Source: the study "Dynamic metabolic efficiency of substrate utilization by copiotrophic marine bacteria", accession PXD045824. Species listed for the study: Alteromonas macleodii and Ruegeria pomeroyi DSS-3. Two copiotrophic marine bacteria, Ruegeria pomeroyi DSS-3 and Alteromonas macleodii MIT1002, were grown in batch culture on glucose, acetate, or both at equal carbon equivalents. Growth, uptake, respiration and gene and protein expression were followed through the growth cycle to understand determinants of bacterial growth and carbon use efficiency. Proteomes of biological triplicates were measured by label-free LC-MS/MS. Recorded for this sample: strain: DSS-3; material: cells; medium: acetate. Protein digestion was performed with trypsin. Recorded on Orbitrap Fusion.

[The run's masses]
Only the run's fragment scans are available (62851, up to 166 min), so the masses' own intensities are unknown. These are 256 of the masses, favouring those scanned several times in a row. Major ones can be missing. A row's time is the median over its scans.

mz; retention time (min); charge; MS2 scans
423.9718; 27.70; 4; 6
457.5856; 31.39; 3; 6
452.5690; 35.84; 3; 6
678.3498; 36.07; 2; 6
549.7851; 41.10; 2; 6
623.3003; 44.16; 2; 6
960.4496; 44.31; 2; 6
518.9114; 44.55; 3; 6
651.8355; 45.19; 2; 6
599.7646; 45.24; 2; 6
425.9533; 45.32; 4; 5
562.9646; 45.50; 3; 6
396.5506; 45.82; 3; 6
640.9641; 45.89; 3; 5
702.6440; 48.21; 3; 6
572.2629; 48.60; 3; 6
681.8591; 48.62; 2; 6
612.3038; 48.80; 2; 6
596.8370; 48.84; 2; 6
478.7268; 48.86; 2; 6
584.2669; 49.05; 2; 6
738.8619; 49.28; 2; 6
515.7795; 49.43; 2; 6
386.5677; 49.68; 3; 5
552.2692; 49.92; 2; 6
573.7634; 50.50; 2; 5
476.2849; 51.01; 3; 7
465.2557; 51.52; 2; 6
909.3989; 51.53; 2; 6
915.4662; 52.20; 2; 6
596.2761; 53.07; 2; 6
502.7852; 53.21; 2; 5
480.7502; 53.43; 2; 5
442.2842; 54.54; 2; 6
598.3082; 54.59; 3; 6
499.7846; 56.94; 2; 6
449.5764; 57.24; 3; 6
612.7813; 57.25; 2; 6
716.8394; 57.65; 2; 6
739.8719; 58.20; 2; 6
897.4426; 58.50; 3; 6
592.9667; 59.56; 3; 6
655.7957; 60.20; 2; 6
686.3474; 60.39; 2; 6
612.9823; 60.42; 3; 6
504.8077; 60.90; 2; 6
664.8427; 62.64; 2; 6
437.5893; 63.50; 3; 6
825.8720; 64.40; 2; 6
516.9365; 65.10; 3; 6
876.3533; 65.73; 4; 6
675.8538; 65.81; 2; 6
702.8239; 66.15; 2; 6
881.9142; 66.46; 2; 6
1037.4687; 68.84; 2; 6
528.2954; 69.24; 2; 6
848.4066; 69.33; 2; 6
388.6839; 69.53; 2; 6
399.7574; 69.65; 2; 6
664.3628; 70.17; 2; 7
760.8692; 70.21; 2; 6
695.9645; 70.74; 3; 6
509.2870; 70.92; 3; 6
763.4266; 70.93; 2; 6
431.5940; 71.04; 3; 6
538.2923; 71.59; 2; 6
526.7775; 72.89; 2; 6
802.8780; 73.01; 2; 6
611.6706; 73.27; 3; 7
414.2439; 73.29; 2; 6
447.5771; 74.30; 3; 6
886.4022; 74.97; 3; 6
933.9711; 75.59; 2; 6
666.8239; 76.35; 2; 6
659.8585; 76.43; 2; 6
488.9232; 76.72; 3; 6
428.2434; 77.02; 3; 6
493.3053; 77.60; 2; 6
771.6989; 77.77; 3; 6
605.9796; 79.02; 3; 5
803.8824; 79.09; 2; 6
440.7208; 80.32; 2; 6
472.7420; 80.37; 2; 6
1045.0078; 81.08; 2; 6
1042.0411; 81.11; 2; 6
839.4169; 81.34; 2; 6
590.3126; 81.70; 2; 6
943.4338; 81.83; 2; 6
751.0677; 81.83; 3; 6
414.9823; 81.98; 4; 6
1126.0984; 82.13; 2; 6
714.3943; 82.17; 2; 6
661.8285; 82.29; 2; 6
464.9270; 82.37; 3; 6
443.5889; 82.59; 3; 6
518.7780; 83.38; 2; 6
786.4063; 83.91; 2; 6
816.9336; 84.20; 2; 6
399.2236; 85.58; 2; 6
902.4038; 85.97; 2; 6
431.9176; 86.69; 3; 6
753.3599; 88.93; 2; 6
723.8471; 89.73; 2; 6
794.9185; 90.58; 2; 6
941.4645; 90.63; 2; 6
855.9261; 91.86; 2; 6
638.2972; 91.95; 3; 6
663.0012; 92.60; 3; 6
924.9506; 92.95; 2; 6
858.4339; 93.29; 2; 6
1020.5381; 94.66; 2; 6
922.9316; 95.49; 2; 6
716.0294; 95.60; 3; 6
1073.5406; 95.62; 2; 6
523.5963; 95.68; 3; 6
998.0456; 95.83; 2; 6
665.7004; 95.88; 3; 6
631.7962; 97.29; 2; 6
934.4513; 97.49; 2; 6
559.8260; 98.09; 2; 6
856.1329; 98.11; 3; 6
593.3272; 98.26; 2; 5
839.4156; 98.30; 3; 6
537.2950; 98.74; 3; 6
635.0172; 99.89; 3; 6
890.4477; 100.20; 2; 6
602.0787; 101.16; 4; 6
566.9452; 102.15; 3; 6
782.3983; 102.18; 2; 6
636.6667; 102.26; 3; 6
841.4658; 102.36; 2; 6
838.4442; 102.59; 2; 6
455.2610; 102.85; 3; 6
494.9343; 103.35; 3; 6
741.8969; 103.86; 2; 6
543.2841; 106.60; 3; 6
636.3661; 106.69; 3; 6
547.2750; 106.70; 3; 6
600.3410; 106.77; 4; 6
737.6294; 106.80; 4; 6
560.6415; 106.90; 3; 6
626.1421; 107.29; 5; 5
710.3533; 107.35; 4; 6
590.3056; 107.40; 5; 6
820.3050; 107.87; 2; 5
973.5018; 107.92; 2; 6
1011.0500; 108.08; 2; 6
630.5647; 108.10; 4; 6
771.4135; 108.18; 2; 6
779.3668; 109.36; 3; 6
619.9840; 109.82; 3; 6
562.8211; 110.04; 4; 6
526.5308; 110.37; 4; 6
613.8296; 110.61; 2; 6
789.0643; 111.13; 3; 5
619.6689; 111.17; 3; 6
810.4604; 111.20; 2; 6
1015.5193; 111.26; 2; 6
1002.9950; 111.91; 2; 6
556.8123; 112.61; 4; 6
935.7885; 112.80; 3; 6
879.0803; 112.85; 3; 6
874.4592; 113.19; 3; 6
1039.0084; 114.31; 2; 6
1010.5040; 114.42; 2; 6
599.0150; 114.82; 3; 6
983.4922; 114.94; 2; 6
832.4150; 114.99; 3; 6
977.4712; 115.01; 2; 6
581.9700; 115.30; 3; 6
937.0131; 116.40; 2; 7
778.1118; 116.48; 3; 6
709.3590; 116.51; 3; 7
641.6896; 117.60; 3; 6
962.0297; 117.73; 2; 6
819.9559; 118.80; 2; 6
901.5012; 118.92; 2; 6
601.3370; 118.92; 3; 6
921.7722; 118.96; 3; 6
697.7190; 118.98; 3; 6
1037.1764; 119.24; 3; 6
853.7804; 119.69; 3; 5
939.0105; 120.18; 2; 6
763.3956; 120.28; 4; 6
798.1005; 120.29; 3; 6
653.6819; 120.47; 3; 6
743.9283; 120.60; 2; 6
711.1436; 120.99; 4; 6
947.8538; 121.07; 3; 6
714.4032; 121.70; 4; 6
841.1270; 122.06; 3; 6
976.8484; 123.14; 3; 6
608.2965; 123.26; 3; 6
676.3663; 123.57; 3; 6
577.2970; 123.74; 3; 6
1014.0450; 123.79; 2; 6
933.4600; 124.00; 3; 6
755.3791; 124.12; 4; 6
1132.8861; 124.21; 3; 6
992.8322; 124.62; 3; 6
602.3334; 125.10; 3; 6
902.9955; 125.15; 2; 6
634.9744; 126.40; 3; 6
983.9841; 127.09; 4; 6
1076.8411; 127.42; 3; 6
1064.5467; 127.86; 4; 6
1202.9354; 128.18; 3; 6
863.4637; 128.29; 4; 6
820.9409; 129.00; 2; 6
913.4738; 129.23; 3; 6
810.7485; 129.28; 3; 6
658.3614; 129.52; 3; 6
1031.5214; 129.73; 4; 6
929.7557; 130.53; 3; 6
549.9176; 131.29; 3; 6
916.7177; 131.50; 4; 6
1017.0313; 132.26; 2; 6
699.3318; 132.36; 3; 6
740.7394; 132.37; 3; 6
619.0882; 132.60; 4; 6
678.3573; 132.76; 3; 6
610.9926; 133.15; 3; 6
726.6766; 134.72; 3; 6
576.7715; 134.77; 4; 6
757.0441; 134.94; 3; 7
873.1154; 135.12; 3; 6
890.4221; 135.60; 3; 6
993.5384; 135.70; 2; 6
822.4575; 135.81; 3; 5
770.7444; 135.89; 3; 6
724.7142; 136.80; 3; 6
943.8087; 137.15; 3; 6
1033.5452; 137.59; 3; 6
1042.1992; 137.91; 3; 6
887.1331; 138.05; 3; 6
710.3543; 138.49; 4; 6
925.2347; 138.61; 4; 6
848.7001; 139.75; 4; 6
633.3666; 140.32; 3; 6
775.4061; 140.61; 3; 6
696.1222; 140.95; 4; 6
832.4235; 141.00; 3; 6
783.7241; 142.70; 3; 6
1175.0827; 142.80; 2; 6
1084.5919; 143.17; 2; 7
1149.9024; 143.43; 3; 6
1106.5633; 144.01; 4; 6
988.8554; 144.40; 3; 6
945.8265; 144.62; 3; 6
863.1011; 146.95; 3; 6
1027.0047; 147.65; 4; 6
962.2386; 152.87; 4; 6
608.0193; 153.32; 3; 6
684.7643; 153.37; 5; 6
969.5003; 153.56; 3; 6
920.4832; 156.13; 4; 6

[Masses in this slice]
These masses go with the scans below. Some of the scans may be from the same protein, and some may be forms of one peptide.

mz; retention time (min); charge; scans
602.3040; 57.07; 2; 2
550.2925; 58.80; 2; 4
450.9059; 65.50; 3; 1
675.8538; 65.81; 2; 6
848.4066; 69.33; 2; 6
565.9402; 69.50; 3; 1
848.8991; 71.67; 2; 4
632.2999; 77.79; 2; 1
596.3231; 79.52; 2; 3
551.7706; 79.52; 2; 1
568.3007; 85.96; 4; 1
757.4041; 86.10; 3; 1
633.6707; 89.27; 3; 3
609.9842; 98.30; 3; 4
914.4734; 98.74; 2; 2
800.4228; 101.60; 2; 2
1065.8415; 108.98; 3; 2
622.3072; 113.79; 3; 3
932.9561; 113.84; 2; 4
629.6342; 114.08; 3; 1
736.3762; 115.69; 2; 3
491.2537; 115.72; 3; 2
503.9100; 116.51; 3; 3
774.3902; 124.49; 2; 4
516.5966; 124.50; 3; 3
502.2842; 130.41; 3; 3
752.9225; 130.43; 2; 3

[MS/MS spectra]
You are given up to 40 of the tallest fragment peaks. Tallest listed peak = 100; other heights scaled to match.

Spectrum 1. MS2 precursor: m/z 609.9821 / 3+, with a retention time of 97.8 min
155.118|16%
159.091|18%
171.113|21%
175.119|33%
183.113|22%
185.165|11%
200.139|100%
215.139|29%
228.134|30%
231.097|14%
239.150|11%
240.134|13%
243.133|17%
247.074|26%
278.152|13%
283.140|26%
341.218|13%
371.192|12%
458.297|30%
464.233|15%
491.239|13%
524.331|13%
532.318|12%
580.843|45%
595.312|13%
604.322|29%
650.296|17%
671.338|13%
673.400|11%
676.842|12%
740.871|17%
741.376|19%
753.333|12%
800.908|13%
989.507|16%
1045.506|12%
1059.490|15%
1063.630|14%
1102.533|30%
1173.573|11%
Fragment matches: 278.152 y2 +MK, 464.233 y3 +W, 650.296 y5 +AD, 1045.506 y9, 1102.533 y10 +G, 800.908 y14²⁺, 228.134 b2 +NL, 341.218 b3 +L, 671.338 y12-NH3²⁺, 200.139 a2, 283.140 internal GPQ, 371.192 internal LEQ, 159.091 W immonium
Suggested sequence: NLLEQKGPQAVADWMK
Certainty: 0.90

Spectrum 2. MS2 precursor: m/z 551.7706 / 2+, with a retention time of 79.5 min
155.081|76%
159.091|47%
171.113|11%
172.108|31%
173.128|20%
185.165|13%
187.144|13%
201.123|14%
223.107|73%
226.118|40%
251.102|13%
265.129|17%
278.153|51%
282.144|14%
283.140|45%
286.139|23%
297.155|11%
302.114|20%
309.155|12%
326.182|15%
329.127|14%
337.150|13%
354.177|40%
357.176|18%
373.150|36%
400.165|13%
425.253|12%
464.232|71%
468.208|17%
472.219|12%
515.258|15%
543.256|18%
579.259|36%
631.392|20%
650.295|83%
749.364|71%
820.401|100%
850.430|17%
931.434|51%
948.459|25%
Relative to scan 1, this peptide measures about 725.40 Da lighter. Shared peaks include scan 1's y2, y3 and y5.
Fragment matches: 278.153 y2 +MK, 464.232 y3 +W, 579.259 y4 +D, 650.295 y5 +A, 749.364 y6 +V, 820.401 y7 +A, 948.459 y8 +Q, 155.081 b2 +GP, 283.140 b3 +Q, 354.177 b4 +A, 931.434 y8-NH3, 265.129 b3-H2O, 337.150 b4-NH3, 326.182 a4, 543.256 parent-NH3²⁺, 171.113 internal AV, 226.118 internal PQ, 286.139 internal VAD, 297.155 internal PQA, 302.114 internal DW, 357.176 internal AVAD, 373.150 internal ADW, 472.219 internal VADW, 159.091 W immonium
Suggested sequence: GPQAVADWMK
Certainty: 0.99

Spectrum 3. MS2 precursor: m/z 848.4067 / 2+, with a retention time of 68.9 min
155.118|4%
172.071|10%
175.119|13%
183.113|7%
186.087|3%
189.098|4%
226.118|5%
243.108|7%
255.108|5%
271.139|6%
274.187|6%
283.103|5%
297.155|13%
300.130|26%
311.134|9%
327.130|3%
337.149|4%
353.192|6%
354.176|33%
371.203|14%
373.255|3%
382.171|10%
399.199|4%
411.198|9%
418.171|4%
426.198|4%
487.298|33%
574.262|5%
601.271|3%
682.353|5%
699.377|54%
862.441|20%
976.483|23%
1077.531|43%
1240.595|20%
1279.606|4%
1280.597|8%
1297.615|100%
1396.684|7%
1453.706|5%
Fragment matches: 175.119 y1 +R, 274.187 y2 +V, 373.255 y3 +V, 487.298 y4 +N, 699.377 y6 +PD, 862.441 y7 +Y, 976.483 y8 +N, 1077.531 y9 +T, 1240.595 y10 +Y, 1297.615 y11 +G, 1396.684 y12 +V, 1453.706 y13 +G, 243.108 b3 +GAN, 300.130 b4 +G, 399.199 b5 +V, 682.353 y6-NH3, 1279.606 y11-H2O, 1280.597 y11-NH3, 283.103 b4-NH3, 382.171 b5-NH3, 601.271 b7-H2O, 371.203 a5, 172.071 internal NG, 186.087 internal AN, 271.139 internal NGV, 327.130 internal PDN, 426.198 internal PDNV
Suggested sequence: GANGVGYTNYPDNVVR
Certainty: 0.99

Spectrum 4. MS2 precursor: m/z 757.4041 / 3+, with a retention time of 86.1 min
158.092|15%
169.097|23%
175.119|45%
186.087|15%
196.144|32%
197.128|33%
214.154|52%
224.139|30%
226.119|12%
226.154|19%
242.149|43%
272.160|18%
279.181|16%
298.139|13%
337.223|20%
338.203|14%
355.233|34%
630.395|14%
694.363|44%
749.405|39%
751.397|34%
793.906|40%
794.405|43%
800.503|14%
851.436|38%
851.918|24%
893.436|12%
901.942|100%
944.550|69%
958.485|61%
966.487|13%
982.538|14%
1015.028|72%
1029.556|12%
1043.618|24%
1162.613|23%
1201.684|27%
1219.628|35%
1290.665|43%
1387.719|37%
Fragment matches: 175.119 y1 +R, 982.538 y9, 793.906 y14²⁺, 901.942 y16²⁺ +TD, 958.485 y17²⁺ +I, 1015.028 y18²⁺ +L, 242.149 b2 +QL, 355.233 b3 +L, 158.092 y1-NH3, 893.436 y16-NH3²⁺, 224.139 b2-H2O, 337.223 b3-H2O, 338.203 b3-NH3, 214.154 a2, 751.397 parent-H2O³⁺, 794.405 y14²⁺ 13C
Suggested sequence: QLLITDTTMRDGHQSLLATR
Certainty: 0.90

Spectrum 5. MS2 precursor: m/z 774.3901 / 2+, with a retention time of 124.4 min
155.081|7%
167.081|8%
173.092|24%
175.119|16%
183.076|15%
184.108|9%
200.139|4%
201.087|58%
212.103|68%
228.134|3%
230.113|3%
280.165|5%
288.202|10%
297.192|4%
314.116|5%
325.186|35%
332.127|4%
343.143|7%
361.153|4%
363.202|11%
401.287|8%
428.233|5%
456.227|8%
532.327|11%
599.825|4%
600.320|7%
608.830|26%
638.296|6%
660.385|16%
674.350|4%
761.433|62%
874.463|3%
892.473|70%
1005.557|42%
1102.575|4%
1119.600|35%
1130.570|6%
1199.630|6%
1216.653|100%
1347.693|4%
Fragment matches: 175.119 y1 +R, 288.202 y2 +L, 401.287 y3 +L, 532.327 y4 +M, 660.385 y5 +Q, 761.433 y6 +T, 892.473 y7 +M, 1005.557 y8 +L, 1119.600 y9 +N, 1216.653 y10 +P, 608.830 y10²⁺, 1347.693 y11 +M, 674.350 y11²⁺, 201.087 b2 +EA, 332.127 b3 +M, 874.463 y7-H2O, 1102.575 y9-NH3, 1199.630 y10-NH3, 599.825 y10-H2O²⁺, 600.320 y10-NH3²⁺, 183.076 b2-H2O, 314.116 b3-H2O, 638.296 b6-H2O, 173.092 a2, 184.108 internal PN-CO, 200.139 internal NL-CO, 212.103 internal PN, 228.134 internal NL, 230.113 internal TQ, 325.186 internal PNL, 343.143 internal MPN, 361.153 internal MTQ, 456.227 internal MPNL
Suggested sequence: EAMPNLMTQMLLR
Certainty: 0.99

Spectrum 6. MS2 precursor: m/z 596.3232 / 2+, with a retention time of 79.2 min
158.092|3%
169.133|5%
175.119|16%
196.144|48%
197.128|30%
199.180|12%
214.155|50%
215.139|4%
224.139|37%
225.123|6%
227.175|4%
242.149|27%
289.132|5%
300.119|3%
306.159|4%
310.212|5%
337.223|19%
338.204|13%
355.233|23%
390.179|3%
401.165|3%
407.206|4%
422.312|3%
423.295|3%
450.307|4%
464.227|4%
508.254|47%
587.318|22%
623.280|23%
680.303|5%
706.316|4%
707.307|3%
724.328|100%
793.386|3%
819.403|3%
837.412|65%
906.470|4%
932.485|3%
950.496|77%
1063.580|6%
Compared with scan 4, the neutral mass is about 1078.56 Da lighter. Recurring here: scan 4's b2, b3 and y1.
Fragment matches: 175.119 y1 +R, 306.159 y2 +M, 407.206 y3 +T, 508.254 y4 +T, 623.280 y5 +D, 724.328 y6 +T, 837.412 y7 +I, 950.496 y8 +L, 1063.580 y9 +L, 242.149 b2 +QL, 355.233 b3 +L, 158.092 y1-NH3, 289.132 y2-NH3, 390.179 y3-NH3, 706.316 y6-H2O, 707.307 y6-NH3, 819.403 y7-H2O, 932.485 y8-H2O, 224.139 b2-H2O, 225.123 b2-NH3, 337.223 b3-H2O, 338.204 b3-NH3, 450.307 b4-H2O, 214.155 a2, 587.318 parent-H2O²⁺, 197.128 internal IT-H2O, 199.180 internal LL-CO, 215.139 internal IT, 227.175 internal LL
Suggested sequence: QLLITDTTMR
Certainty: 0.99

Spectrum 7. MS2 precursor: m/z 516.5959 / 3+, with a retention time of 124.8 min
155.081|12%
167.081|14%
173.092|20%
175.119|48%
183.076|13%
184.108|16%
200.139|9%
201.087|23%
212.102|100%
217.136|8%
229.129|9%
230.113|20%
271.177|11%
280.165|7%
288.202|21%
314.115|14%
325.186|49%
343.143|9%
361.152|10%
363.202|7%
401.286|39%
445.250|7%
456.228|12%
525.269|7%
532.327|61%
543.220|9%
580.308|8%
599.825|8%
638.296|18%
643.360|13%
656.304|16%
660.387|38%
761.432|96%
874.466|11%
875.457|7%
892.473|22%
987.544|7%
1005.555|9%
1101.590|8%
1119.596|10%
The same neutral mass as scan 5, in a different charge state and at about the same time. Shared peaks include that scan's y2, y3, y4, y5, y6, y7, y8 and y9.
Fragment matches: 175.119 y1 +R, 288.202 y2 +L, 401.286 y3 +L, 532.327 y4 +M, 660.387 y5 +Q, 761.432 y6 +T, 892.473 y7 +M, 1005.555 y8 +L, 1119.596 y9 +N, 201.087 b2 +EA, 543.220 b5 +MPN, 656.304 b6 +L, 271.177 y2-NH3, 643.360 y5-NH3, 874.466 y7-H2O, 987.544 y8-H2O, 1101.590 y9-H2O, 599.825 y10-H2O²⁺, 183.076 b2-H2O, 314.115 b3-H2O, 638.296 b6-H2O, 173.092 a2, 184.108 internal PN-CO, 212.102 internal PN, 230.113 internal TQ, 325.186 internal PNL, 343.143 internal MPN, 361.152 internal MTQ, 456.228 internal MPNL
Suggested sequence: EAMPNLMTQMLLR
Certainty: 0.99

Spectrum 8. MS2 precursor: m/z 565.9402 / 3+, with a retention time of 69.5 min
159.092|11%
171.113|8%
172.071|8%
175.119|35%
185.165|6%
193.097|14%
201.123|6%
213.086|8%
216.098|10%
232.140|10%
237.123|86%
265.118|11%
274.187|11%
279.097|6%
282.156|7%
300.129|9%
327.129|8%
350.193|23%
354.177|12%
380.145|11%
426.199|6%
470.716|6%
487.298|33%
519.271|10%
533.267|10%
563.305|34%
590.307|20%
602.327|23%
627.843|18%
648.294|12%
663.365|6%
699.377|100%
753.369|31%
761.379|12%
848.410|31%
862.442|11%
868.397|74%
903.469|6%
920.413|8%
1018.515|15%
Same neutral mass as scan 3, at another charge. Shared peaks include scan 3's b4, y1, y2, y4, y6 and y7.
Fragment matches: 175.119 y1 +R, 274.187 y2 +V, 487.298 y4 +NV, 602.327 y5 +D, 699.377 y6 +P, 350.193 y6²⁺, 862.442 y7 +Y, 300.129 b4, 327.129 internal PDN, 426.199 internal PDNV
Suggested sequence: GANGVGYTNYPDNVVR
Certainty: 0.90
Another precursor seems to contribute: IGISLDEQTR/2 at m/z 566.30, with 171.113 b2, 533.267 y4, 648.294 y5, 761.379 y6, 848.410 y7, 1018.515 y9

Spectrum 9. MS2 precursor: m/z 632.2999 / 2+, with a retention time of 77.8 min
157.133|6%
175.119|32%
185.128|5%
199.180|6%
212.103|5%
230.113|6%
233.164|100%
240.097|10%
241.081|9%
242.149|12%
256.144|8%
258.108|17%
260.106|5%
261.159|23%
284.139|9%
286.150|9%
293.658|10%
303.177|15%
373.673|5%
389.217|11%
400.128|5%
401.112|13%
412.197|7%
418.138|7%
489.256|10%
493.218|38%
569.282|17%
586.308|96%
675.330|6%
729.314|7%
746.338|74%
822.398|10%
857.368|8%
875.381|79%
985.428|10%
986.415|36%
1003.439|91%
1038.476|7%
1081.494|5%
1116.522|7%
Fragment matches: 175.119 y1 +R, 303.177 y2 +Q, 489.256 y3 +W, 586.308 y4 +P, 293.658 y4²⁺, 746.338 y5 +C(cam), 373.673 y5²⁺, 875.381 y6 +E, 1003.439 y7 +Q, 1116.522 y8 +L, 261.159 b2 +FL, 389.217 b3 +Q, 286.150 y2-NH3, 569.282 y4-NH3, 729.314 y5-NH3, 857.368 y6-H2O, 985.428 y7-H2O, 986.415 y7-NH3, 493.218 y7-H2O²⁺, 233.164 a2, 230.113 internal QE-CO, 240.097 internal QE-H2O, 242.149 internal LQ, 256.144 internal PW-CO, 258.108 internal QE, 284.139 internal PW, 400.128 internal QEC(cam)-H2O, 412.197 internal PWQ, 418.138 internal QEC(cam)
Suggested sequence: FLQEC(cam)PWQR
Certainty: 0.99

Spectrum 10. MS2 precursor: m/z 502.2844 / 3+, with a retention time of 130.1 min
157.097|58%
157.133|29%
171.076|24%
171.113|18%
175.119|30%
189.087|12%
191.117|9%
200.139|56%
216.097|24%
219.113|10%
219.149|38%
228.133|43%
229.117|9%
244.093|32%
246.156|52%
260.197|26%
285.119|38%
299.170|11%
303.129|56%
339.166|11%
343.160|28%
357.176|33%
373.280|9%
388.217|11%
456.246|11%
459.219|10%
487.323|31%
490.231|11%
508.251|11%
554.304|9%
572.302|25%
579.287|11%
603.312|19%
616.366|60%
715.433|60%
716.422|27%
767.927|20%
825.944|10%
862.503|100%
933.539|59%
Fragment matches: 260.197 y2 +LK, 373.280 y3 +L, 487.323 y4 +N, 616.366 y5 +E, 715.433 y6 +V, 862.503 y7 +F, 933.539 y8 +A, 157.097 b2 +GV, 459.219 b5 +STN, 572.302 b6 +I, 285.119 internal STN-H2O, 299.170 internal NIA, 303.129 internal STN, 339.166 internal ENL-H2O, 343.160 internal VEN, 357.176 internal ENL, 456.246 internal VENL, 490.231 internal FVEN
Suggested sequence: GVSTNIAFVENLLK
Certainty: 0.99

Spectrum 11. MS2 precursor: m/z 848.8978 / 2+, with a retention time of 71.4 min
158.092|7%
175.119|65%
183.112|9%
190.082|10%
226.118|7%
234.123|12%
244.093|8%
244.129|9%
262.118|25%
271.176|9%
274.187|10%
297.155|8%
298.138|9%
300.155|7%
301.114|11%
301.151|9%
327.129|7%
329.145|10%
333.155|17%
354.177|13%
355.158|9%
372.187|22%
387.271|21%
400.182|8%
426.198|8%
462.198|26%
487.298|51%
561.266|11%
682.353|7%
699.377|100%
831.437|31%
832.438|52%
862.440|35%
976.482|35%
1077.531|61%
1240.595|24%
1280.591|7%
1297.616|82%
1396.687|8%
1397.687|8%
Relative to scan 3, this peptide measures about 0.98 Da heavier. The peaks in common include that scan's y4, y6, y7, y8, y9, y10, y11 and y12. Shifted by that mass: that scan's b3 to 244.093, b4 to 301.114, b5 to 400.182.
Fragment matches: 175.119 y1 +R, 274.187 y2 +V, 487.298 y4 +NV, 699.377 y6 +PD, 862.440 y7 +Y, 976.482 y8 +N, 1077.531 y9 +T, 1240.595 y10 +Y, 1297.616 y11 +G, 1396.687 y12 +V, 244.093 b3 +GAN(deam), 301.114 b4 +G, 400.182 b5 +V, 158.092 y1-NH3, 682.353 y6-NH3, 1280.591 y11-NH3, 372.187 a5, 327.129 internal PDN, 329.145 internal DNV, 426.198 internal PDNV, 1397.687 y12 13C
Suggested sequence: GAN(deam)GVGYTNYPDNVVR
Certainty: 0.95

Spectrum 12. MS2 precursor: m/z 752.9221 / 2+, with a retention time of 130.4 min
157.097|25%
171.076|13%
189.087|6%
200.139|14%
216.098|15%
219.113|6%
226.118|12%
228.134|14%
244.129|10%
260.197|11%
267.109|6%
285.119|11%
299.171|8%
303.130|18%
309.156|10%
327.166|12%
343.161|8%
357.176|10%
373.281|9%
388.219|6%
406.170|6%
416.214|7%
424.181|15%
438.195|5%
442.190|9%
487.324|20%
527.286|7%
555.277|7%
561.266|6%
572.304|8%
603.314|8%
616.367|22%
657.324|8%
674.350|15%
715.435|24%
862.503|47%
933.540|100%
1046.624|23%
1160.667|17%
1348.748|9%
Same neutral mass as scan 10, in a different charge state and at about the same time. Recurring here: scan 10's b6, y2, y3, y4, y5, y6, y7 and y8.
Fragment matches: 260.197 y2 +LK, 373.281 y3 +L, 487.324 y4 +N, 616.367 y5 +E, 715.435 y6 +V, 862.503 y7 +F, 933.540 y8 +A, 1046.624 y9 +I, 1160.667 y10 +N, 1348.748 y12 +ST, 157.097 b2 +GV, 244.129 b3 +S, 572.304 b6 +TNI, 226.118 b3-H2O, 327.166 b4-H2O, 442.190 b5-NH3, 555.277 b6-NH3, 171.076 internal ST-H2O, 189.087 internal ST, 200.139 internal NI-CO, 216.098 internal TN, 219.113 internal AF, 228.134 internal NI, 285.119 internal STN-H2O, 299.171 internal NIA, 303.130 internal STN, 343.161 internal VEN, 357.176 internal ENL, 416.214 internal STNI
Suggested sequence: GVSTNIAFVENLLK
Certainty: 0.99

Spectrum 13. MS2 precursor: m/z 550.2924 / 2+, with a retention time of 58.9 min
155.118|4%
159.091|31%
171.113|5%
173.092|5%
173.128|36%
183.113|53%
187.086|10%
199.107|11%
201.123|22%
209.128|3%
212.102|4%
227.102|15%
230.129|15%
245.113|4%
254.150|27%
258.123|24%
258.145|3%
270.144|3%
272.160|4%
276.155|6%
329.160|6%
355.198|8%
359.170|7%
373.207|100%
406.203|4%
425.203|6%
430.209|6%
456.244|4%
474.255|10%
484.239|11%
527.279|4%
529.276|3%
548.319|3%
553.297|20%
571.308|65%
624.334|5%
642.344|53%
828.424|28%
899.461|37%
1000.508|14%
Fragment matches: 276.155 y2 +EK, 373.207 y3 +P, 474.255 y4 +T, 571.308 y5 +P, 642.344 y6 +A, 828.424 y7 +W, 899.461 y8 +A, 1000.508 y9 +T, 201.123 b2 +VT, 272.160 b3 +A, 529.276 b5 +WA, 258.145 y2-H2O, 355.198 y3-H2O, 456.244 y4-H2O, 553.297 y5-H2O, 624.334 y6-H2O, 406.203 y7-NH3²⁺, 183.113 b2-H2O, 254.150 b3-H2O, 173.128 a2, 171.113 internal PT-CO, 173.092 internal TA, 199.107 internal PT, 227.102 internal PE, 230.129 internal AW-CO, 258.123 internal AW, 270.144 internal APT, 329.160 internal AWA, 359.170 internal TAW, 425.203 internal PTPE, 430.209 internal TAWA, 159.091 W immonium
Suggested sequence: VTAWAPTPEK
Certainty: 0.99

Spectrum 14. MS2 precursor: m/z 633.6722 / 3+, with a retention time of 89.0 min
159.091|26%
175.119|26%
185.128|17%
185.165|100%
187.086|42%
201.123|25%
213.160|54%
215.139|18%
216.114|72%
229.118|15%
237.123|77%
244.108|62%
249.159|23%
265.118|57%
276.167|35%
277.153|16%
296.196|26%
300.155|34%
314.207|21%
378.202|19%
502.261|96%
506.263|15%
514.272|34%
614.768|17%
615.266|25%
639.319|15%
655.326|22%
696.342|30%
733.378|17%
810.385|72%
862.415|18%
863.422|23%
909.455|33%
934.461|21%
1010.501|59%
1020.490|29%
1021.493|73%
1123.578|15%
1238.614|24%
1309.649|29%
Fragment matches: 175.119 y1 +R, 276.167 y2 +T, 502.261 y4 +PE, 639.319 y5 +H, 696.342 y6 +G, 810.385 y7 +N, 909.455 y8 +V, 1010.501 y9 +T, 1123.578 y10 +I, 1238.614 y11 +D, 1309.649 y12 +A, 655.326 y12²⁺, 213.160 b2 +VL, 314.207 b3 +T, 296.196 b3-H2O, 185.165 a2, 185.128 internal IA, 201.123 internal TV, 215.139 internal LT, 229.118 internal DI, 237.123 internal TY-CO, 249.159 internal YI-CO, 265.118 internal TY, 277.153 internal YI, 300.155 internal IAD, 378.202 internal LTY
Suggested sequence: VLTYIADITVNGHPETR
Certainty: 0.99

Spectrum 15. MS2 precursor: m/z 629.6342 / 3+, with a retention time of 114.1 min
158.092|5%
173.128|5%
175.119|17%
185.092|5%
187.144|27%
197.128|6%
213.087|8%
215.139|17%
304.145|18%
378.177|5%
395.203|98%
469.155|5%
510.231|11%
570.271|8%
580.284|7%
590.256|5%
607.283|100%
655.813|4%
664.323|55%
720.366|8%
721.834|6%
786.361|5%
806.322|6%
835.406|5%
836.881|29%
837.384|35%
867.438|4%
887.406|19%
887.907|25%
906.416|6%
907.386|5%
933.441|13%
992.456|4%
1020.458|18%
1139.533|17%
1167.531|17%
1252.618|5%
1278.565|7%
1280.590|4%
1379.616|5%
Fragment matches: 175.119 y1 +R, 395.203 y3 +YG, 510.231 y4 +D, 607.283 y5 +P, 304.145 y5²⁺, 720.366 y6 +I, 867.438 y7 +F, 721.834 y12²⁺, 786.361 y13²⁺ +E, 836.881 y14²⁺ +T, 887.406 y15²⁺ +T, 215.139 b2 +IT, 906.416 b8, 1020.458 b9 +N, 1167.531 b10 +F, 158.092 y1-NH3, 378.177 y3-NH3, 590.256 y5-NH3, 197.128 b2-H2O, 187.144 a2, 1139.533 a10, 185.092 internal PD-CO, 213.087 internal PD, 469.155 internal TTED(na), 837.384 y14²⁺ 13C, 887.907 y15²⁺ 13C
Suggested sequence: ITTEDPLNNFIPDYGR with a sodium ion in place of a proton (+21.982 Da); the site is not settled
Certainty: 0.90

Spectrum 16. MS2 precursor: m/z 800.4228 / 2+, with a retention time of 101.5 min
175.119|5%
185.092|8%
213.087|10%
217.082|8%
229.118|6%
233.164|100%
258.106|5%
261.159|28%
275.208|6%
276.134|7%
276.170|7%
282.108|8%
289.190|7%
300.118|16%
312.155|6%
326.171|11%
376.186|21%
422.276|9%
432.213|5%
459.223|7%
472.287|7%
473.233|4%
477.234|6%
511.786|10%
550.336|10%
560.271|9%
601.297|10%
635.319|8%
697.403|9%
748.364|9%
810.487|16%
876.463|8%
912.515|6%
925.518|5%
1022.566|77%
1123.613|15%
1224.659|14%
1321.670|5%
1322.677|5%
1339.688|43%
Fragment matches: 275.208 y2 +KK, 422.276 y3 +F, 550.336 y4 +Q, 697.403 y5 +F, 810.487 y6 +L, 925.518 y7 +D, 1022.566 y8 +P, 511.786 y8²⁺, 1123.613 y9 +T, 1224.659 y10 +T, 1339.688 y11 +D, 261.159 b2 +FI, 376.186 b3 +D, 477.234 b4 +T, 1321.670 y11-H2O, 459.223 b4-H2O, 560.271 b5-H2O, 233.164 a2, 185.092 internal PD-CO, 213.087 internal PD, 217.082 internal DT, 229.118 internal ID, 276.134 internal FQ, 276.170 internal FK, 326.171 internal PDL, 601.297 internal PDLFQ, 748.364 internal PDLFQF, 1322.677 y11-H2O 13C
Suggested sequence: FIDTTPDLFQFKK
Certainty: 0.99

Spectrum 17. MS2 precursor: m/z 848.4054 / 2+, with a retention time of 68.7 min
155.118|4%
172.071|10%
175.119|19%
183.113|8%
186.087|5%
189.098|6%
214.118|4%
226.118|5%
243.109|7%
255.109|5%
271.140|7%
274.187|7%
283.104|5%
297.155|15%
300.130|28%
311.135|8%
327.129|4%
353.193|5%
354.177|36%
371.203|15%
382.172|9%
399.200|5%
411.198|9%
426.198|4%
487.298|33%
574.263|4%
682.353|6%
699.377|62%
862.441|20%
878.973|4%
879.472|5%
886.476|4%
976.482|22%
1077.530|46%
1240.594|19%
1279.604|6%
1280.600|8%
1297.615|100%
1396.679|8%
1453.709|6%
The same neutral mass as scan 8, at another charge. Shared peaks include scan 8's b4, y1, y2, y4, y6 and y7.
Fragment matches: 175.119 y1 +R, 274.187 y2 +V, 487.298 y4 +NV, 699.377 y6 +PD, 862.441 y7 +Y, 976.482 y8 +N, 1077.530 y9 +T, 1240.594 y10 +Y, 1297.615 y11 +G, 1396.679 y12 +V, 1453.709 y13 +G, 243.109 b3 +GAN, 300.130 b4 +G, 399.200 b5 +V, 682.353 y6-NH3, 1279.604 y11-H2O, 1280.600 y11-NH3, 283.104 b4-NH3, 382.172 b5-NH3, 371.203 a5, 172.071 internal NG, 186.087 internal AN, 214.118 internal NV, 271.140 internal NGV, 327.129 internal PDN, 426.198 internal PDNV
Suggested sequence: GANGVGYTNYPDNVVR
Certainty: 0.99

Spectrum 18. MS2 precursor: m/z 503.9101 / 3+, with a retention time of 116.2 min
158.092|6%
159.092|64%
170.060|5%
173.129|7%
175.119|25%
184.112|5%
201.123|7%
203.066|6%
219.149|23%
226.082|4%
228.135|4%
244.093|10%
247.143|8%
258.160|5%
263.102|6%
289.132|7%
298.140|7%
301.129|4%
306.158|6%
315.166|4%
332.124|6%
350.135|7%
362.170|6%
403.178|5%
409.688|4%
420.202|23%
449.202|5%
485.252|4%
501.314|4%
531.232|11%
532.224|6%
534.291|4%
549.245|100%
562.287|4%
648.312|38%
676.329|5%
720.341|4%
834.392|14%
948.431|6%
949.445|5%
Fragment matches: 175.119 y1 +R, 306.158 y2 +M, 420.202 y3 +N, 549.245 y4 +E, 648.312 y5 +V, 834.392 y6 +W, 948.431 y7 +N, 247.143 b2 +VF, 362.170 b3 +D, 449.202 b4 +S, 562.287 b5 +L, 676.329 b6 +N, 158.092 y1-NH3, 289.132 y2-NH3, 403.178 y3-NH3, 531.232 y4-H2O, 219.149 a2, 534.291 a5, 173.129 internal SL-CO, 201.123 internal SL, 203.066 internal DS, 226.082 internal EN-H2O, 228.135 internal LN, 244.093 internal EN, 263.102 internal FD, 301.129 internal NW, 315.166 internal SLN, 332.124 internal FDS-H2O, 350.135 internal FDS, 159.092 W immonium
Suggested sequence: VFDSLNWVENMR
Certainty: 0.99

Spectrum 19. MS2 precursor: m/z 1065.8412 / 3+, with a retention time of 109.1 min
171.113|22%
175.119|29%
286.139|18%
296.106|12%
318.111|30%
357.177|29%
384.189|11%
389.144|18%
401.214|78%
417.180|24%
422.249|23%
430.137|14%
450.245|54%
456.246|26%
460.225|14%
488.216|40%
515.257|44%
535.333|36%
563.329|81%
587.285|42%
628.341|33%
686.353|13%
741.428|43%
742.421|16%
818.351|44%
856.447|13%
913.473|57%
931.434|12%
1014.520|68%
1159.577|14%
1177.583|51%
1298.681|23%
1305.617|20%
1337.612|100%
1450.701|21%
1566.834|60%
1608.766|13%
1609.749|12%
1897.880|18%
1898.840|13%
Fragment matches: 175.119 y1 +R, 401.214 y3 +PE, 515.257 y4 +N, 628.341 y5 +L, 741.428 y6 +I, 856.447 y7 +D, 913.473 y8 +G, 1014.520 y9 +T, 1177.583 y10 +Y, 1337.612 y11 +C(cam), 1450.701 y12 +I, 1608.766 y14 +GT, 171.113 b2 +VA, 417.180 b4 +MD, 488.216 b5 +A, 587.285 b6 +V, 686.353 b7 +V, 1298.681 b12, 384.189 y3-NH3, 1159.577 y10-H2O, 460.225 a5, 286.139 internal DAV, 318.111 internal AMD, 357.177 internal VEQ, 456.246 internal VVEQ
Suggested sequence: VAMDAVVEQNKIC(cam)EGTIC(cam)YTGDILNPER
Certainty: 0.99
Another precursor seems to contribute: AGLAHIPVIVGGIIPDEDSQK/2 at m/z 1065.08, with 450.245 b5, 563.329 b6, 818.351 y7, 931.434 y8, 1566.834 y15

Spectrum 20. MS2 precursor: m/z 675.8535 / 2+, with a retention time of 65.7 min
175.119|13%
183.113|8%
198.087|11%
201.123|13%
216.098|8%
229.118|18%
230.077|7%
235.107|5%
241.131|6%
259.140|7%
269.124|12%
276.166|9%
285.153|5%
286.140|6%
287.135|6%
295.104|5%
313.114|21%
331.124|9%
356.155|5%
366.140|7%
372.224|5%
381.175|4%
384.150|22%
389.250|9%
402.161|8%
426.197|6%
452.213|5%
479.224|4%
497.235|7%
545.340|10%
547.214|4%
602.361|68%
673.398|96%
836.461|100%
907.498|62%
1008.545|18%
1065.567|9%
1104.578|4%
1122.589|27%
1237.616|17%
Fragment matches: 175.119 y1 +R, 276.166 y2 +T, 389.250 y3 +I, 545.340 y5 +GV, 602.361 y6 +G, 673.398 y7 +A, 836.461 y8 +Y, 907.498 y9 +A, 1008.545 y10 +T, 1065.567 y11 +G, 1122.589 y12 +G, 1237.616 y13 +D, 229.118 b2 +LD, 286.140 b3 +G, 259.140 y2-NH3, 372.224 y3-NH3, 1104.578 y12-H2O, 426.197 b5-H2O, 497.235 b6-H2O, 201.123 a2, 198.087 internal GGT-H2O, 216.098 internal GGT, 230.077 internal DGG, 235.107 internal AY, 285.153 internal AGGV, 287.135 internal GGTA, 331.124 internal DGGT
Suggested sequence: LDGGTAYAGGVITR
Certainty: 0.99

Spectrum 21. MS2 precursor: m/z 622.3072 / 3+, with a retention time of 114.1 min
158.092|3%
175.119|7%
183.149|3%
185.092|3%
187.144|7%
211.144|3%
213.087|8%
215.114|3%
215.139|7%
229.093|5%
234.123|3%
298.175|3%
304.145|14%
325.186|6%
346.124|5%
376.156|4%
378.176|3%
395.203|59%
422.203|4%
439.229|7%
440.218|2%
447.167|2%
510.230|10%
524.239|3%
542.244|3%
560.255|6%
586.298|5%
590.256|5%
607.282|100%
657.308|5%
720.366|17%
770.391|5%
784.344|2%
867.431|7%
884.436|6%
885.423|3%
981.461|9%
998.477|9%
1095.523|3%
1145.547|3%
Relative to scan 15, this peptide measures about 21.98 Da lighter. Shared peaks include that scan's b2, y1, y3, y4, y5, y5²⁺, y6 and y7. Moved by the same mass: scan 15's b8 to 884.436, b9 to 998.477, b10 to 1145.547.
Fragment matches: 175.119 y1 +R, 395.203 y3 +YG, 510.230 y4 +D, 607.282 y5 +P, 304.145 y5²⁺, 720.366 y6 +I, 867.431 y7 +F, 1095.523 y9 +NN, 215.139 b2 +IT, 560.255 b5 +TED, 657.308 b6 +P, 770.391 b7 +L, 884.436 b8 +N, 998.477 b9 +N, 1145.547 b10 +F, 158.092 y1-NH3, 215.114 y2-NH3, 378.176 y3-NH3, 590.256 y5-NH3, 298.175 b3-H2O, 542.244 b5-H2O, 187.144 a2, 183.149 internal PL-CO, 185.092 internal DP-CO, 211.144 internal PL, 213.087 internal DP, 229.093 internal NN, 325.186 internal PLN, 346.124 internal TED, 439.229 internal PLNN, 586.298 internal PLNNF
Suggested sequence: ITTEDPLNNFIPDYGR
Certainty: 0.99

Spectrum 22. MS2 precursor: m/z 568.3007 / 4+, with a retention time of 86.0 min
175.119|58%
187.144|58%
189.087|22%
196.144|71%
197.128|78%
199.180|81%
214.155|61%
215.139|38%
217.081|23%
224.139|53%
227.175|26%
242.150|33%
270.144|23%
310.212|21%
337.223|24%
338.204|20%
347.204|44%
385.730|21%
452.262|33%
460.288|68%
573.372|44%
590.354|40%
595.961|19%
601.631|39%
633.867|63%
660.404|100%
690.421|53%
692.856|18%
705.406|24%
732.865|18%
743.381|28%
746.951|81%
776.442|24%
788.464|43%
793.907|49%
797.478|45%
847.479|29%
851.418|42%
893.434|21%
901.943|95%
Same neutral mass as scan 4, in a different charge state and at about the same time. Recurring here: scan 4's b2, y1, y14²⁺ and y16²⁺.
Fragment matches: 175.119 y1 +R, 347.204 y3 +AT, 460.288 y4 +L, 573.372 y5 +L, 660.404 y6 +S, 788.464 y7 +Q, 692.856 y12²⁺, 743.381 y13²⁺ +T, 793.907 y14²⁺ +T, 851.418 y15²⁺ +D, 901.943 y16²⁺ +T, 601.631 y16³⁺, 242.150 b2 +QL, 385.730 y7-H2O²⁺, 893.434 y16-NH3²⁺, 224.139 b2-H2O, 337.223 b3-H2O, 338.204 b3-NH3, 732.865 b13-H2O²⁺, 214.155 a2, 187.144 internal IT-CO, 189.087 internal TD-CO, 197.128 internal IT-H2O, 199.180 internal LL-CO, 215.139 internal IT, 217.081 internal TD, 227.175 internal LL
Suggested sequence: QLLITDTTMRDGHQSLLATR
Certainty: 0.99

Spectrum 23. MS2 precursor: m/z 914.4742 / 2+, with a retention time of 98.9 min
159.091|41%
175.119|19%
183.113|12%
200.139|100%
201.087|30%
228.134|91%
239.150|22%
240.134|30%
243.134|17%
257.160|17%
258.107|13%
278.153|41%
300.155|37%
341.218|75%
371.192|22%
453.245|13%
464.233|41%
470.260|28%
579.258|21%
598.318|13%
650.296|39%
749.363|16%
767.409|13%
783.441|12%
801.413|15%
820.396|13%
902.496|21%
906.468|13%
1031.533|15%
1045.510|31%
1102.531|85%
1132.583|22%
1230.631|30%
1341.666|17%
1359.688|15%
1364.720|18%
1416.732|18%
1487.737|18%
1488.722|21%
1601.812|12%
Same neutral mass as scan 1, at another charge. Recurring here: scan 1's b2, b3, y2, y3, y5, y9 and y10.
Fragment matches: 278.153 y2 +MK, 464.233 y3 +W, 579.258 y4 +D, 650.296 y5 +A, 749.363 y6 +V, 820.396 y7 +A, 1045.510 y9 +PQ, 1102.531 y10 +G, 1230.631 y11 +K, 1487.737 y13 +EQ, 228.134 b2 +NL, 341.218 b3 +L, 470.260 b4 +E, 598.318 b5 +Q, 783.441 b7 +KG, 1364.720 b13, 1341.666 y12-NH3, 200.139 a2, 243.134 internal LE, 257.160 internal QK, 258.107 internal EQ, 371.192 internal LEQ, 159.091 W immonium
Suggested sequence: NLLEQKGPQAVADWMK
Certainty: 0.99

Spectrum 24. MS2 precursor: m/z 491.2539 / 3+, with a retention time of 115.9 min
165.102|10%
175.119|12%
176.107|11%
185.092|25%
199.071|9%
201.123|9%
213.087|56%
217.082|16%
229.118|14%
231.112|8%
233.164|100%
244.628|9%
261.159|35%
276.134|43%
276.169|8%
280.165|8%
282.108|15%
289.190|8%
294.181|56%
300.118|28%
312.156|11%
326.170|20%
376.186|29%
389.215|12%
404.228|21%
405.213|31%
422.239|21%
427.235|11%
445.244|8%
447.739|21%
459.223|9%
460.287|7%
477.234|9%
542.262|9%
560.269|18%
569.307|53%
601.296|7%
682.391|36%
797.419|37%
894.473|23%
Relative to scan 16, the neutral mass is about 128.09 Da lighter. Shared peaks include that scan's b2, b3 and b4. Shifted by that mass: scan 16's y3 to 294.181 (y2 here), y4 to 422.239 (y3 here), y5 to 569.307 (y4 here), y6 to 682.391 (y5 here), y7 to 797.419 (y6 here).
Fragment matches: 294.181 y2 +FK, 422.239 y3 +Q, 569.307 y4 +F, 682.391 y5 +L, 797.419 y6 +D, 894.473 y7 +P, 447.739 y7²⁺, 261.159 b2 +FI, 376.186 b3 +D, 477.234 b4 +T, 276.169 y2-H2O, 404.228 y3-H2O, 405.213 y3-NH3, 459.223 b4-H2O, 560.269 b5-H2O, 233.164 a2, 185.092 internal PD-CO, 199.071 internal DT-H2O, 201.123 internal ID-CO, 213.087 internal PD, 217.082 internal DT, 229.118 internal ID, 276.134 internal FQ, 326.170 internal PDL, 389.215 internal LFQ, 601.296 internal PDLFQ
Suggested sequence: FIDTTPDLFQFK
Certainty: 0.99

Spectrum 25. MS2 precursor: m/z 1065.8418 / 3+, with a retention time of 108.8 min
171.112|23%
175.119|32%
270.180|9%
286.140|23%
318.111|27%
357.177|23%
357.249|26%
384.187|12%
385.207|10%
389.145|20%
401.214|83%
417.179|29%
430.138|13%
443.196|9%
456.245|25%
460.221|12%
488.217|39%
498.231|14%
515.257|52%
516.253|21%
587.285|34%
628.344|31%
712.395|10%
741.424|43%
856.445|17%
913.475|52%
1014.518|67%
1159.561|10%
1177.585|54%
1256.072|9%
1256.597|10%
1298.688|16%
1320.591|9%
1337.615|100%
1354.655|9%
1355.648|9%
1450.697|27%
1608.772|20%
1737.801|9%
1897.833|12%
The same precursor as scan 19 and at about the same time. Shared peaks include that scan's y6, y7, y8, y9, y10, y11, y12 and y14.
Fragment matches: 175.119 y1 +R, 401.214 y3 +PE, 515.257 y4 +N, 628.344 y5 +L, 741.424 y6 +I, 856.445 y7 +D, 913.475 y8 +G, 1014.518 y9 +T, 1177.585 y10 +Y, 1337.615 y11 +C(cam), 1450.697 y12 +I, 1608.772 y14 +GT, 1737.801 y15 +E, 1897.833 y16 +C(cam), 1354.655 y23²⁺, 171.112 b2 +VA, 417.179 b4 +MD, 488.217 b5 +A, 587.285 b6 +V, 384.187 y3-NH3, 498.231 y4-NH3, 1320.591 y11-NH3, 460.221 a5, 270.180 internal AVV, 286.140 internal DAV, 318.111 internal AMD, 357.177 internal VEQ, 385.207 internal DAVV, 456.245 internal VVEQ
Suggested sequence: VAMDAVVEQNKIC(cam)EGTIC(cam)YTGDILNPER
Certainty: 0.99

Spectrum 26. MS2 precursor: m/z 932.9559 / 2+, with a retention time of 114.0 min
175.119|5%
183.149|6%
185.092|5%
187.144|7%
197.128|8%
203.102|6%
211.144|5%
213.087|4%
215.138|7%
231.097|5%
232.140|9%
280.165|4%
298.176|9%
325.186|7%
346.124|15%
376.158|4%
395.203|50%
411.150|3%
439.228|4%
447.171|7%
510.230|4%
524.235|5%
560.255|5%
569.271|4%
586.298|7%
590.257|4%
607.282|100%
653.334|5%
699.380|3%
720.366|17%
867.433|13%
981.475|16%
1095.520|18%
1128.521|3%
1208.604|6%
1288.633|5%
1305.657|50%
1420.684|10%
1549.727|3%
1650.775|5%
Same neutral mass as scan 21, at another charge and at about the same time. The peaks in common include scan 21's b5, y1, y3, y4, y5, y6, y7 and y9.
Fragment matches: 175.119 y1 +R, 232.140 y2 +G, 395.203 y3 +Y, 510.230 y4 +D, 607.282 y5 +P, 720.366 y6 +I, 867.433 y7 +F, 981.475 y8 +N, 1095.520 y9 +N, 1208.604 y10 +L, 1305.657 y11 +P, 653.334 y11²⁺, 1420.684 y12 +D, 1549.727 y13 +E, 1650.775 y14 +T, 215.138 b2 +IT, 560.255 b5 +TED, 590.257 y5-NH3, 1288.633 y11-NH3, 197.128 b2-H2O, 298.176 b3-H2O, 1128.521 b10-NH3, 187.144 a2, 183.149 internal PL-CO, 185.092 internal DP-CO, 203.102 internal TT, 211.144 internal PL, 213.087 internal DP, 231.097 internal TE, 325.186 internal PLN, 346.124 internal TED, 376.158 internal NNF, 439.228 internal PLNN, 447.171 internal TTED, 586.298 internal PLNNF, 699.380 internal PLNNFI
Suggested sequence: ITTEDPLNNFIPDYGR
Certainty: 0.99

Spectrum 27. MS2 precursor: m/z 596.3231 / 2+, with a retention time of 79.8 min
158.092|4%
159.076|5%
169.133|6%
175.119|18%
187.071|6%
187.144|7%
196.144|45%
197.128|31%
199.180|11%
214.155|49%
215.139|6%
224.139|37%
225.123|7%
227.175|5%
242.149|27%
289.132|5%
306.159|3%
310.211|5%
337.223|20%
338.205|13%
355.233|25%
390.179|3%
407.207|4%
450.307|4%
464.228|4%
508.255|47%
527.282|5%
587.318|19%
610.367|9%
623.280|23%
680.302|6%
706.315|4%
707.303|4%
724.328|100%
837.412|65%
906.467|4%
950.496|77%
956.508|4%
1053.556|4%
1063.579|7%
The same precursor as scan 6. The peaks in common include scan 6's y2, y3, y4, y5, y6, y7, y8 and y9.
Fragment matches: 175.119 y1 +R, 306.159 y2 +M, 407.207 y3 +T, 508.255 y4 +T, 623.280 y5 +D, 724.328 y6 +T, 837.412 y7 +I, 950.496 y8 +L, 1063.579 y9 +L, 242.149 b2 +QL, 355.233 b3 +L, 158.092 y1-NH3, 289.132 y2-NH3, 390.179 y3-NH3, 706.315 y6-H2O, 707.303 y6-NH3, 224.139 b2-H2O, 225.123 b2-NH3, 337.223 b3-H2O, 338.205 b3-NH3, 450.307 b4-H2O, 214.155 a2, 587.318 parent-H2O²⁺, 187.144 internal IT-CO, 197.128 internal IT-H2O, 199.180 internal LL-CO, 215.139 internal IT, 227.175 internal LL
Suggested sequence: QLLITDTTMR
Certainty: 0.99

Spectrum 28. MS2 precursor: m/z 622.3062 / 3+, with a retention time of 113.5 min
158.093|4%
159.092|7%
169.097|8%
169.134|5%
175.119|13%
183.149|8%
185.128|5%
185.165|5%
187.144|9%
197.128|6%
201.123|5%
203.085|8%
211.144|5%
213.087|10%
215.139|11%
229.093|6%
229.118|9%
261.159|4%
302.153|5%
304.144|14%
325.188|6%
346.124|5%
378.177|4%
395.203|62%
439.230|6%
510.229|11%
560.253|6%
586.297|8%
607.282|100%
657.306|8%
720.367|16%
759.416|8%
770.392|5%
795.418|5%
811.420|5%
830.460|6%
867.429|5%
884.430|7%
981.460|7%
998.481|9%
The same neutral mass as scan 26, in a different charge state and at about the same time. Recurring here: scan 26's b2, b5, y1, y3, y4, y5, y6 and y7.
Fragment matches: 175.119 y1 +R, 395.203 y3 +YG, 510.229 y4 +D, 607.282 y5 +P, 304.144 y5²⁺, 720.367 y6 +I, 867.429 y7 +F, 215.139 b2 +IT, 560.253 b5 +TED, 657.306 b6 +P, 770.392 b7 +L, 884.430 b8 +N, 998.481 b9 +N, 158.093 y1-NH3, 378.177 y3-NH3, 197.128 b2-H2O, 187.144 a2, 183.149 internal PL-CO, 211.144 internal PL, 213.087 internal DP, 229.093 internal NN, 261.159 internal FI, 325.188 internal PLN, 346.124 internal TED, 439.230 internal PLNN, 586.297 internal PLNNF
Suggested sequence: ITTEDPLNNFIPDYGR
Certainty: 0.99

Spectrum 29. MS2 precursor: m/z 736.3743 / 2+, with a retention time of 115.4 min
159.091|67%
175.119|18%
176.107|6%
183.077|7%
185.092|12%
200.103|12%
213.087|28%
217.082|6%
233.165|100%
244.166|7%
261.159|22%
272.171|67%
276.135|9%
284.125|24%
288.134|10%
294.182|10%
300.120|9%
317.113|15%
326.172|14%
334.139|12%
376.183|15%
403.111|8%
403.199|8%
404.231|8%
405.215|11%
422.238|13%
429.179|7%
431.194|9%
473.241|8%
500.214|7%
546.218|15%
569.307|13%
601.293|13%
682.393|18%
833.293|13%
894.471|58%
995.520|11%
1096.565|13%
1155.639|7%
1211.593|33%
The same neutral mass as scan 24, in a different charge state and at about the same time. Shared peaks include scan 24's b2, b3, y2, y3, y4, y5 and y7.
Fragment matches: 294.182 y2 +FK, 422.238 y3 +Q, 569.307 y4 +F, 682.393 y5 +L, 894.471 y7 +PD, 995.520 y8 +T, 1096.565 y9 +T, 1211.593 y10 +D, 261.159 b2 +FI, 376.183 b3 +D, 404.231 y3-H2O, 405.215 y3-NH3, 233.165 a2, 185.092 internal PD-CO, 213.087 internal PD, 217.082 internal DT, 276.135 internal FQ, 326.172 internal PDL, 473.241 internal PDLF, 601.293 internal PDLFQ
Suggested sequence: FIDTTPDLFQFK
Certainty: 0.99

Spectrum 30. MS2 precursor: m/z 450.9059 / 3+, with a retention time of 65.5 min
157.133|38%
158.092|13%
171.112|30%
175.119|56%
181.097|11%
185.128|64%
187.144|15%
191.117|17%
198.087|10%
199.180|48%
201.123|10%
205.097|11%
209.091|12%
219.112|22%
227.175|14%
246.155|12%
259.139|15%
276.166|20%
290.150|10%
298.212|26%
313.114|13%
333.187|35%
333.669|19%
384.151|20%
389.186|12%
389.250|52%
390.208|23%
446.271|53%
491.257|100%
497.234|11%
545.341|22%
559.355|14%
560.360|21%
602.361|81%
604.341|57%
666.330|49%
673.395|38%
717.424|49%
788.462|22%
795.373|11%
The same neutral mass as scan 20, at another charge and at about the same time. The peaks in common include scan 20's y1, y2, y3, y5, y6 and y7.
Fragment matches: 175.119 y1 +R, 276.166 y2 +T, 389.250 y3 +I, 545.341 y5 +GV, 602.361 y6 +G, 673.395 y7 +A, 158.092 y1-NH3, 259.139 y2-NH3, 497.234 b6-H2O, 201.123 a2
Suggested sequence: LDGGTAYAGGVITR
Certainty: 0.90

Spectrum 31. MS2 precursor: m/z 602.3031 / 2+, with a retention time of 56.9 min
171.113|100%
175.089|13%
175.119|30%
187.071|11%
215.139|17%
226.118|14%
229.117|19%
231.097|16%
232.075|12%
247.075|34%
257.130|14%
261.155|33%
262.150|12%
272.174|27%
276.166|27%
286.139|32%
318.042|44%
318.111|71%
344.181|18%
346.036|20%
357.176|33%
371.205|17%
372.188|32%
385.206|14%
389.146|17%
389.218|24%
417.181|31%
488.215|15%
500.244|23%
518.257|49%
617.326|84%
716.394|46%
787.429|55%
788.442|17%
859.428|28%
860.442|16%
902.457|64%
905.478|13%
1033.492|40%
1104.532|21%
Relative to scan 19, the neutral mass is about 1991.91 Da lighter. The peaks in common include scan 19's b2, b4 and b5.
Fragment matches: 261.155 y2 +NK, 389.218 y3 +Q, 518.257 y4 +E, 617.326 y5 +V, 716.394 y6 +V, 787.429 y7 +A, 902.457 y8 +D, 1033.492 y9 +M, 1104.532 y10 +A, 171.113 b2 +VA, 417.181 b4 +MD, 488.215 b5 +A, 371.205 y3-H2O, 372.188 y3-NH3, 500.244 y4-H2O, 187.071 internal DA, 229.117 internal VE, 247.075 internal MD, 286.139 internal DAV, 318.111 internal AMD, 357.176 internal VEQ, 385.206 internal DAVV, 389.146 internal AMDA
Suggested sequence: VAMDAVVEQNK
Certainty: 0.99

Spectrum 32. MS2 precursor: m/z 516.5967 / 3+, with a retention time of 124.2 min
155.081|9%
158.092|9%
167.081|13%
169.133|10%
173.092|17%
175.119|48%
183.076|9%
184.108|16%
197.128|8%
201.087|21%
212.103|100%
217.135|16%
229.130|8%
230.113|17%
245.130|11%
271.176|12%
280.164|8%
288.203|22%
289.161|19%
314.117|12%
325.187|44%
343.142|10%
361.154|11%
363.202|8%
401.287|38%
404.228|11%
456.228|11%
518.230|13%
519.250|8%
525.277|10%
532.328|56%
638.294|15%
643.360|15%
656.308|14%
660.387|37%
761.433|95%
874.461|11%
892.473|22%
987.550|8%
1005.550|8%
The same precursor as scan 7. Recurring here: scan 7's y1, y2, y3, y4, y5, y6, y7 and y8.
Fragment matches: 175.119 y1 +R, 288.203 y2 +L, 401.287 y3 +L, 532.328 y4 +M, 660.387 y5 +Q, 761.433 y6 +T, 892.473 y7 +M, 1005.550 y8 +L, 201.087 b2 +EA, 656.308 b6, 158.092 y1-NH3, 271.176 y2-NH3, 643.360 y5-NH3, 874.461 y7-H2O, 987.550 y8-H2O, 183.076 b2-H2O, 314.117 b3-H2O, 638.294 b6-H2O, 173.092 a2, 184.108 internal PN-CO, 212.103 internal PN, 217.135 internal LM-CO, 230.113 internal TQ, 245.130 internal LM, 325.187 internal PNL, 343.142 internal MPN, 361.154 internal MTQ, 456.228 internal MPNL
Suggested sequence: EAMPNLMTQMLLR
Certainty: 0.99

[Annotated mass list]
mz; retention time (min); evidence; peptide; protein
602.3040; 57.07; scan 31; VAMDAVVEQNK; pyc
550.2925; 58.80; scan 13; VTAWAPTPEK; pyc
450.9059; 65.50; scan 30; LDGGTAYAGGVITR; pyc
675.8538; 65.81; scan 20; LDGGTAYAGGVITR; pyc
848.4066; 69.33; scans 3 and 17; GANGVGYTNYPDNVVR; pyc
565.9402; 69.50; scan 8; GANGVGYTNYPDNVVR; pyc
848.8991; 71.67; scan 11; GAN(deam)GVGYTNYPDNVVR; pyc
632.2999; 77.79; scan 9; FLQEC(cam)PWQR; pyc
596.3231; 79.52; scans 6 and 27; QLLITDTTMR; pyc
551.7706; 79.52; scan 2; GPQAVADWMK; pyc
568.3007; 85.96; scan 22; QLLITDTTMRDGHQSLLATR; pyc
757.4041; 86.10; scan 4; QLLITDTTMRDGHQSLLATR; pyc
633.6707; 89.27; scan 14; VLTYIADITVNGHPETR; pyc
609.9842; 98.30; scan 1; NLLEQKGPQAVADWMK; pyc
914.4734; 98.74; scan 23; NLLEQKGPQAVADWMK; pyc
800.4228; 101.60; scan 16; FIDTTPDLFQFKK; pyc
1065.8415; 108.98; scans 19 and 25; VAMDAVVEQNKIC(cam)EGTIC(cam)YTGDILNPER; pyc
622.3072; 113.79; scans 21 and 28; ITTEDPLNNFIPDYGR; pyc
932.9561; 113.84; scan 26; ITTEDPLNNFIPDYGR; pyc
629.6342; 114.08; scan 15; ITTEDPLNNFIPDYGR, carrying a sodium ion in place of a proton (+21.982 Da) at an undetermined site; pyc
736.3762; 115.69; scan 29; FIDTTPDLFQFK; pyc
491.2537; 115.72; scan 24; FIDTTPDLFQFK; pyc
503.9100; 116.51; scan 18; VFDSLNWVENMR; pyc
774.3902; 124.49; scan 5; EAMPNLMTQMLLR; pyc
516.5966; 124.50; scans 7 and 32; EAMPNLMTQMLLR; pyc
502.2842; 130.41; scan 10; GVSTNIAFVENLLK; pyc
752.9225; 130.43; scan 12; GVSTNIAFVENLLK; pyc

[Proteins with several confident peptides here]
- Scans 1, 2, 3, 4, 5, 6, 7, 8, 9, 10, 11, 12, 13, 14, 15, 16, 17, 18, 19, 20, 21, 22, 23, 24, 25, 26, 27, 28, 29, 30, 31 and 32: 17 peptides of Pyruvate carboxylase (pyc, Q5LU87). These scans cover residues 348-363, 377-390, 399-408, 424-437, 450-462, 470-486, 513-528, 532-551, 588-596, 602-630 and 645-684 of its 1145 residues.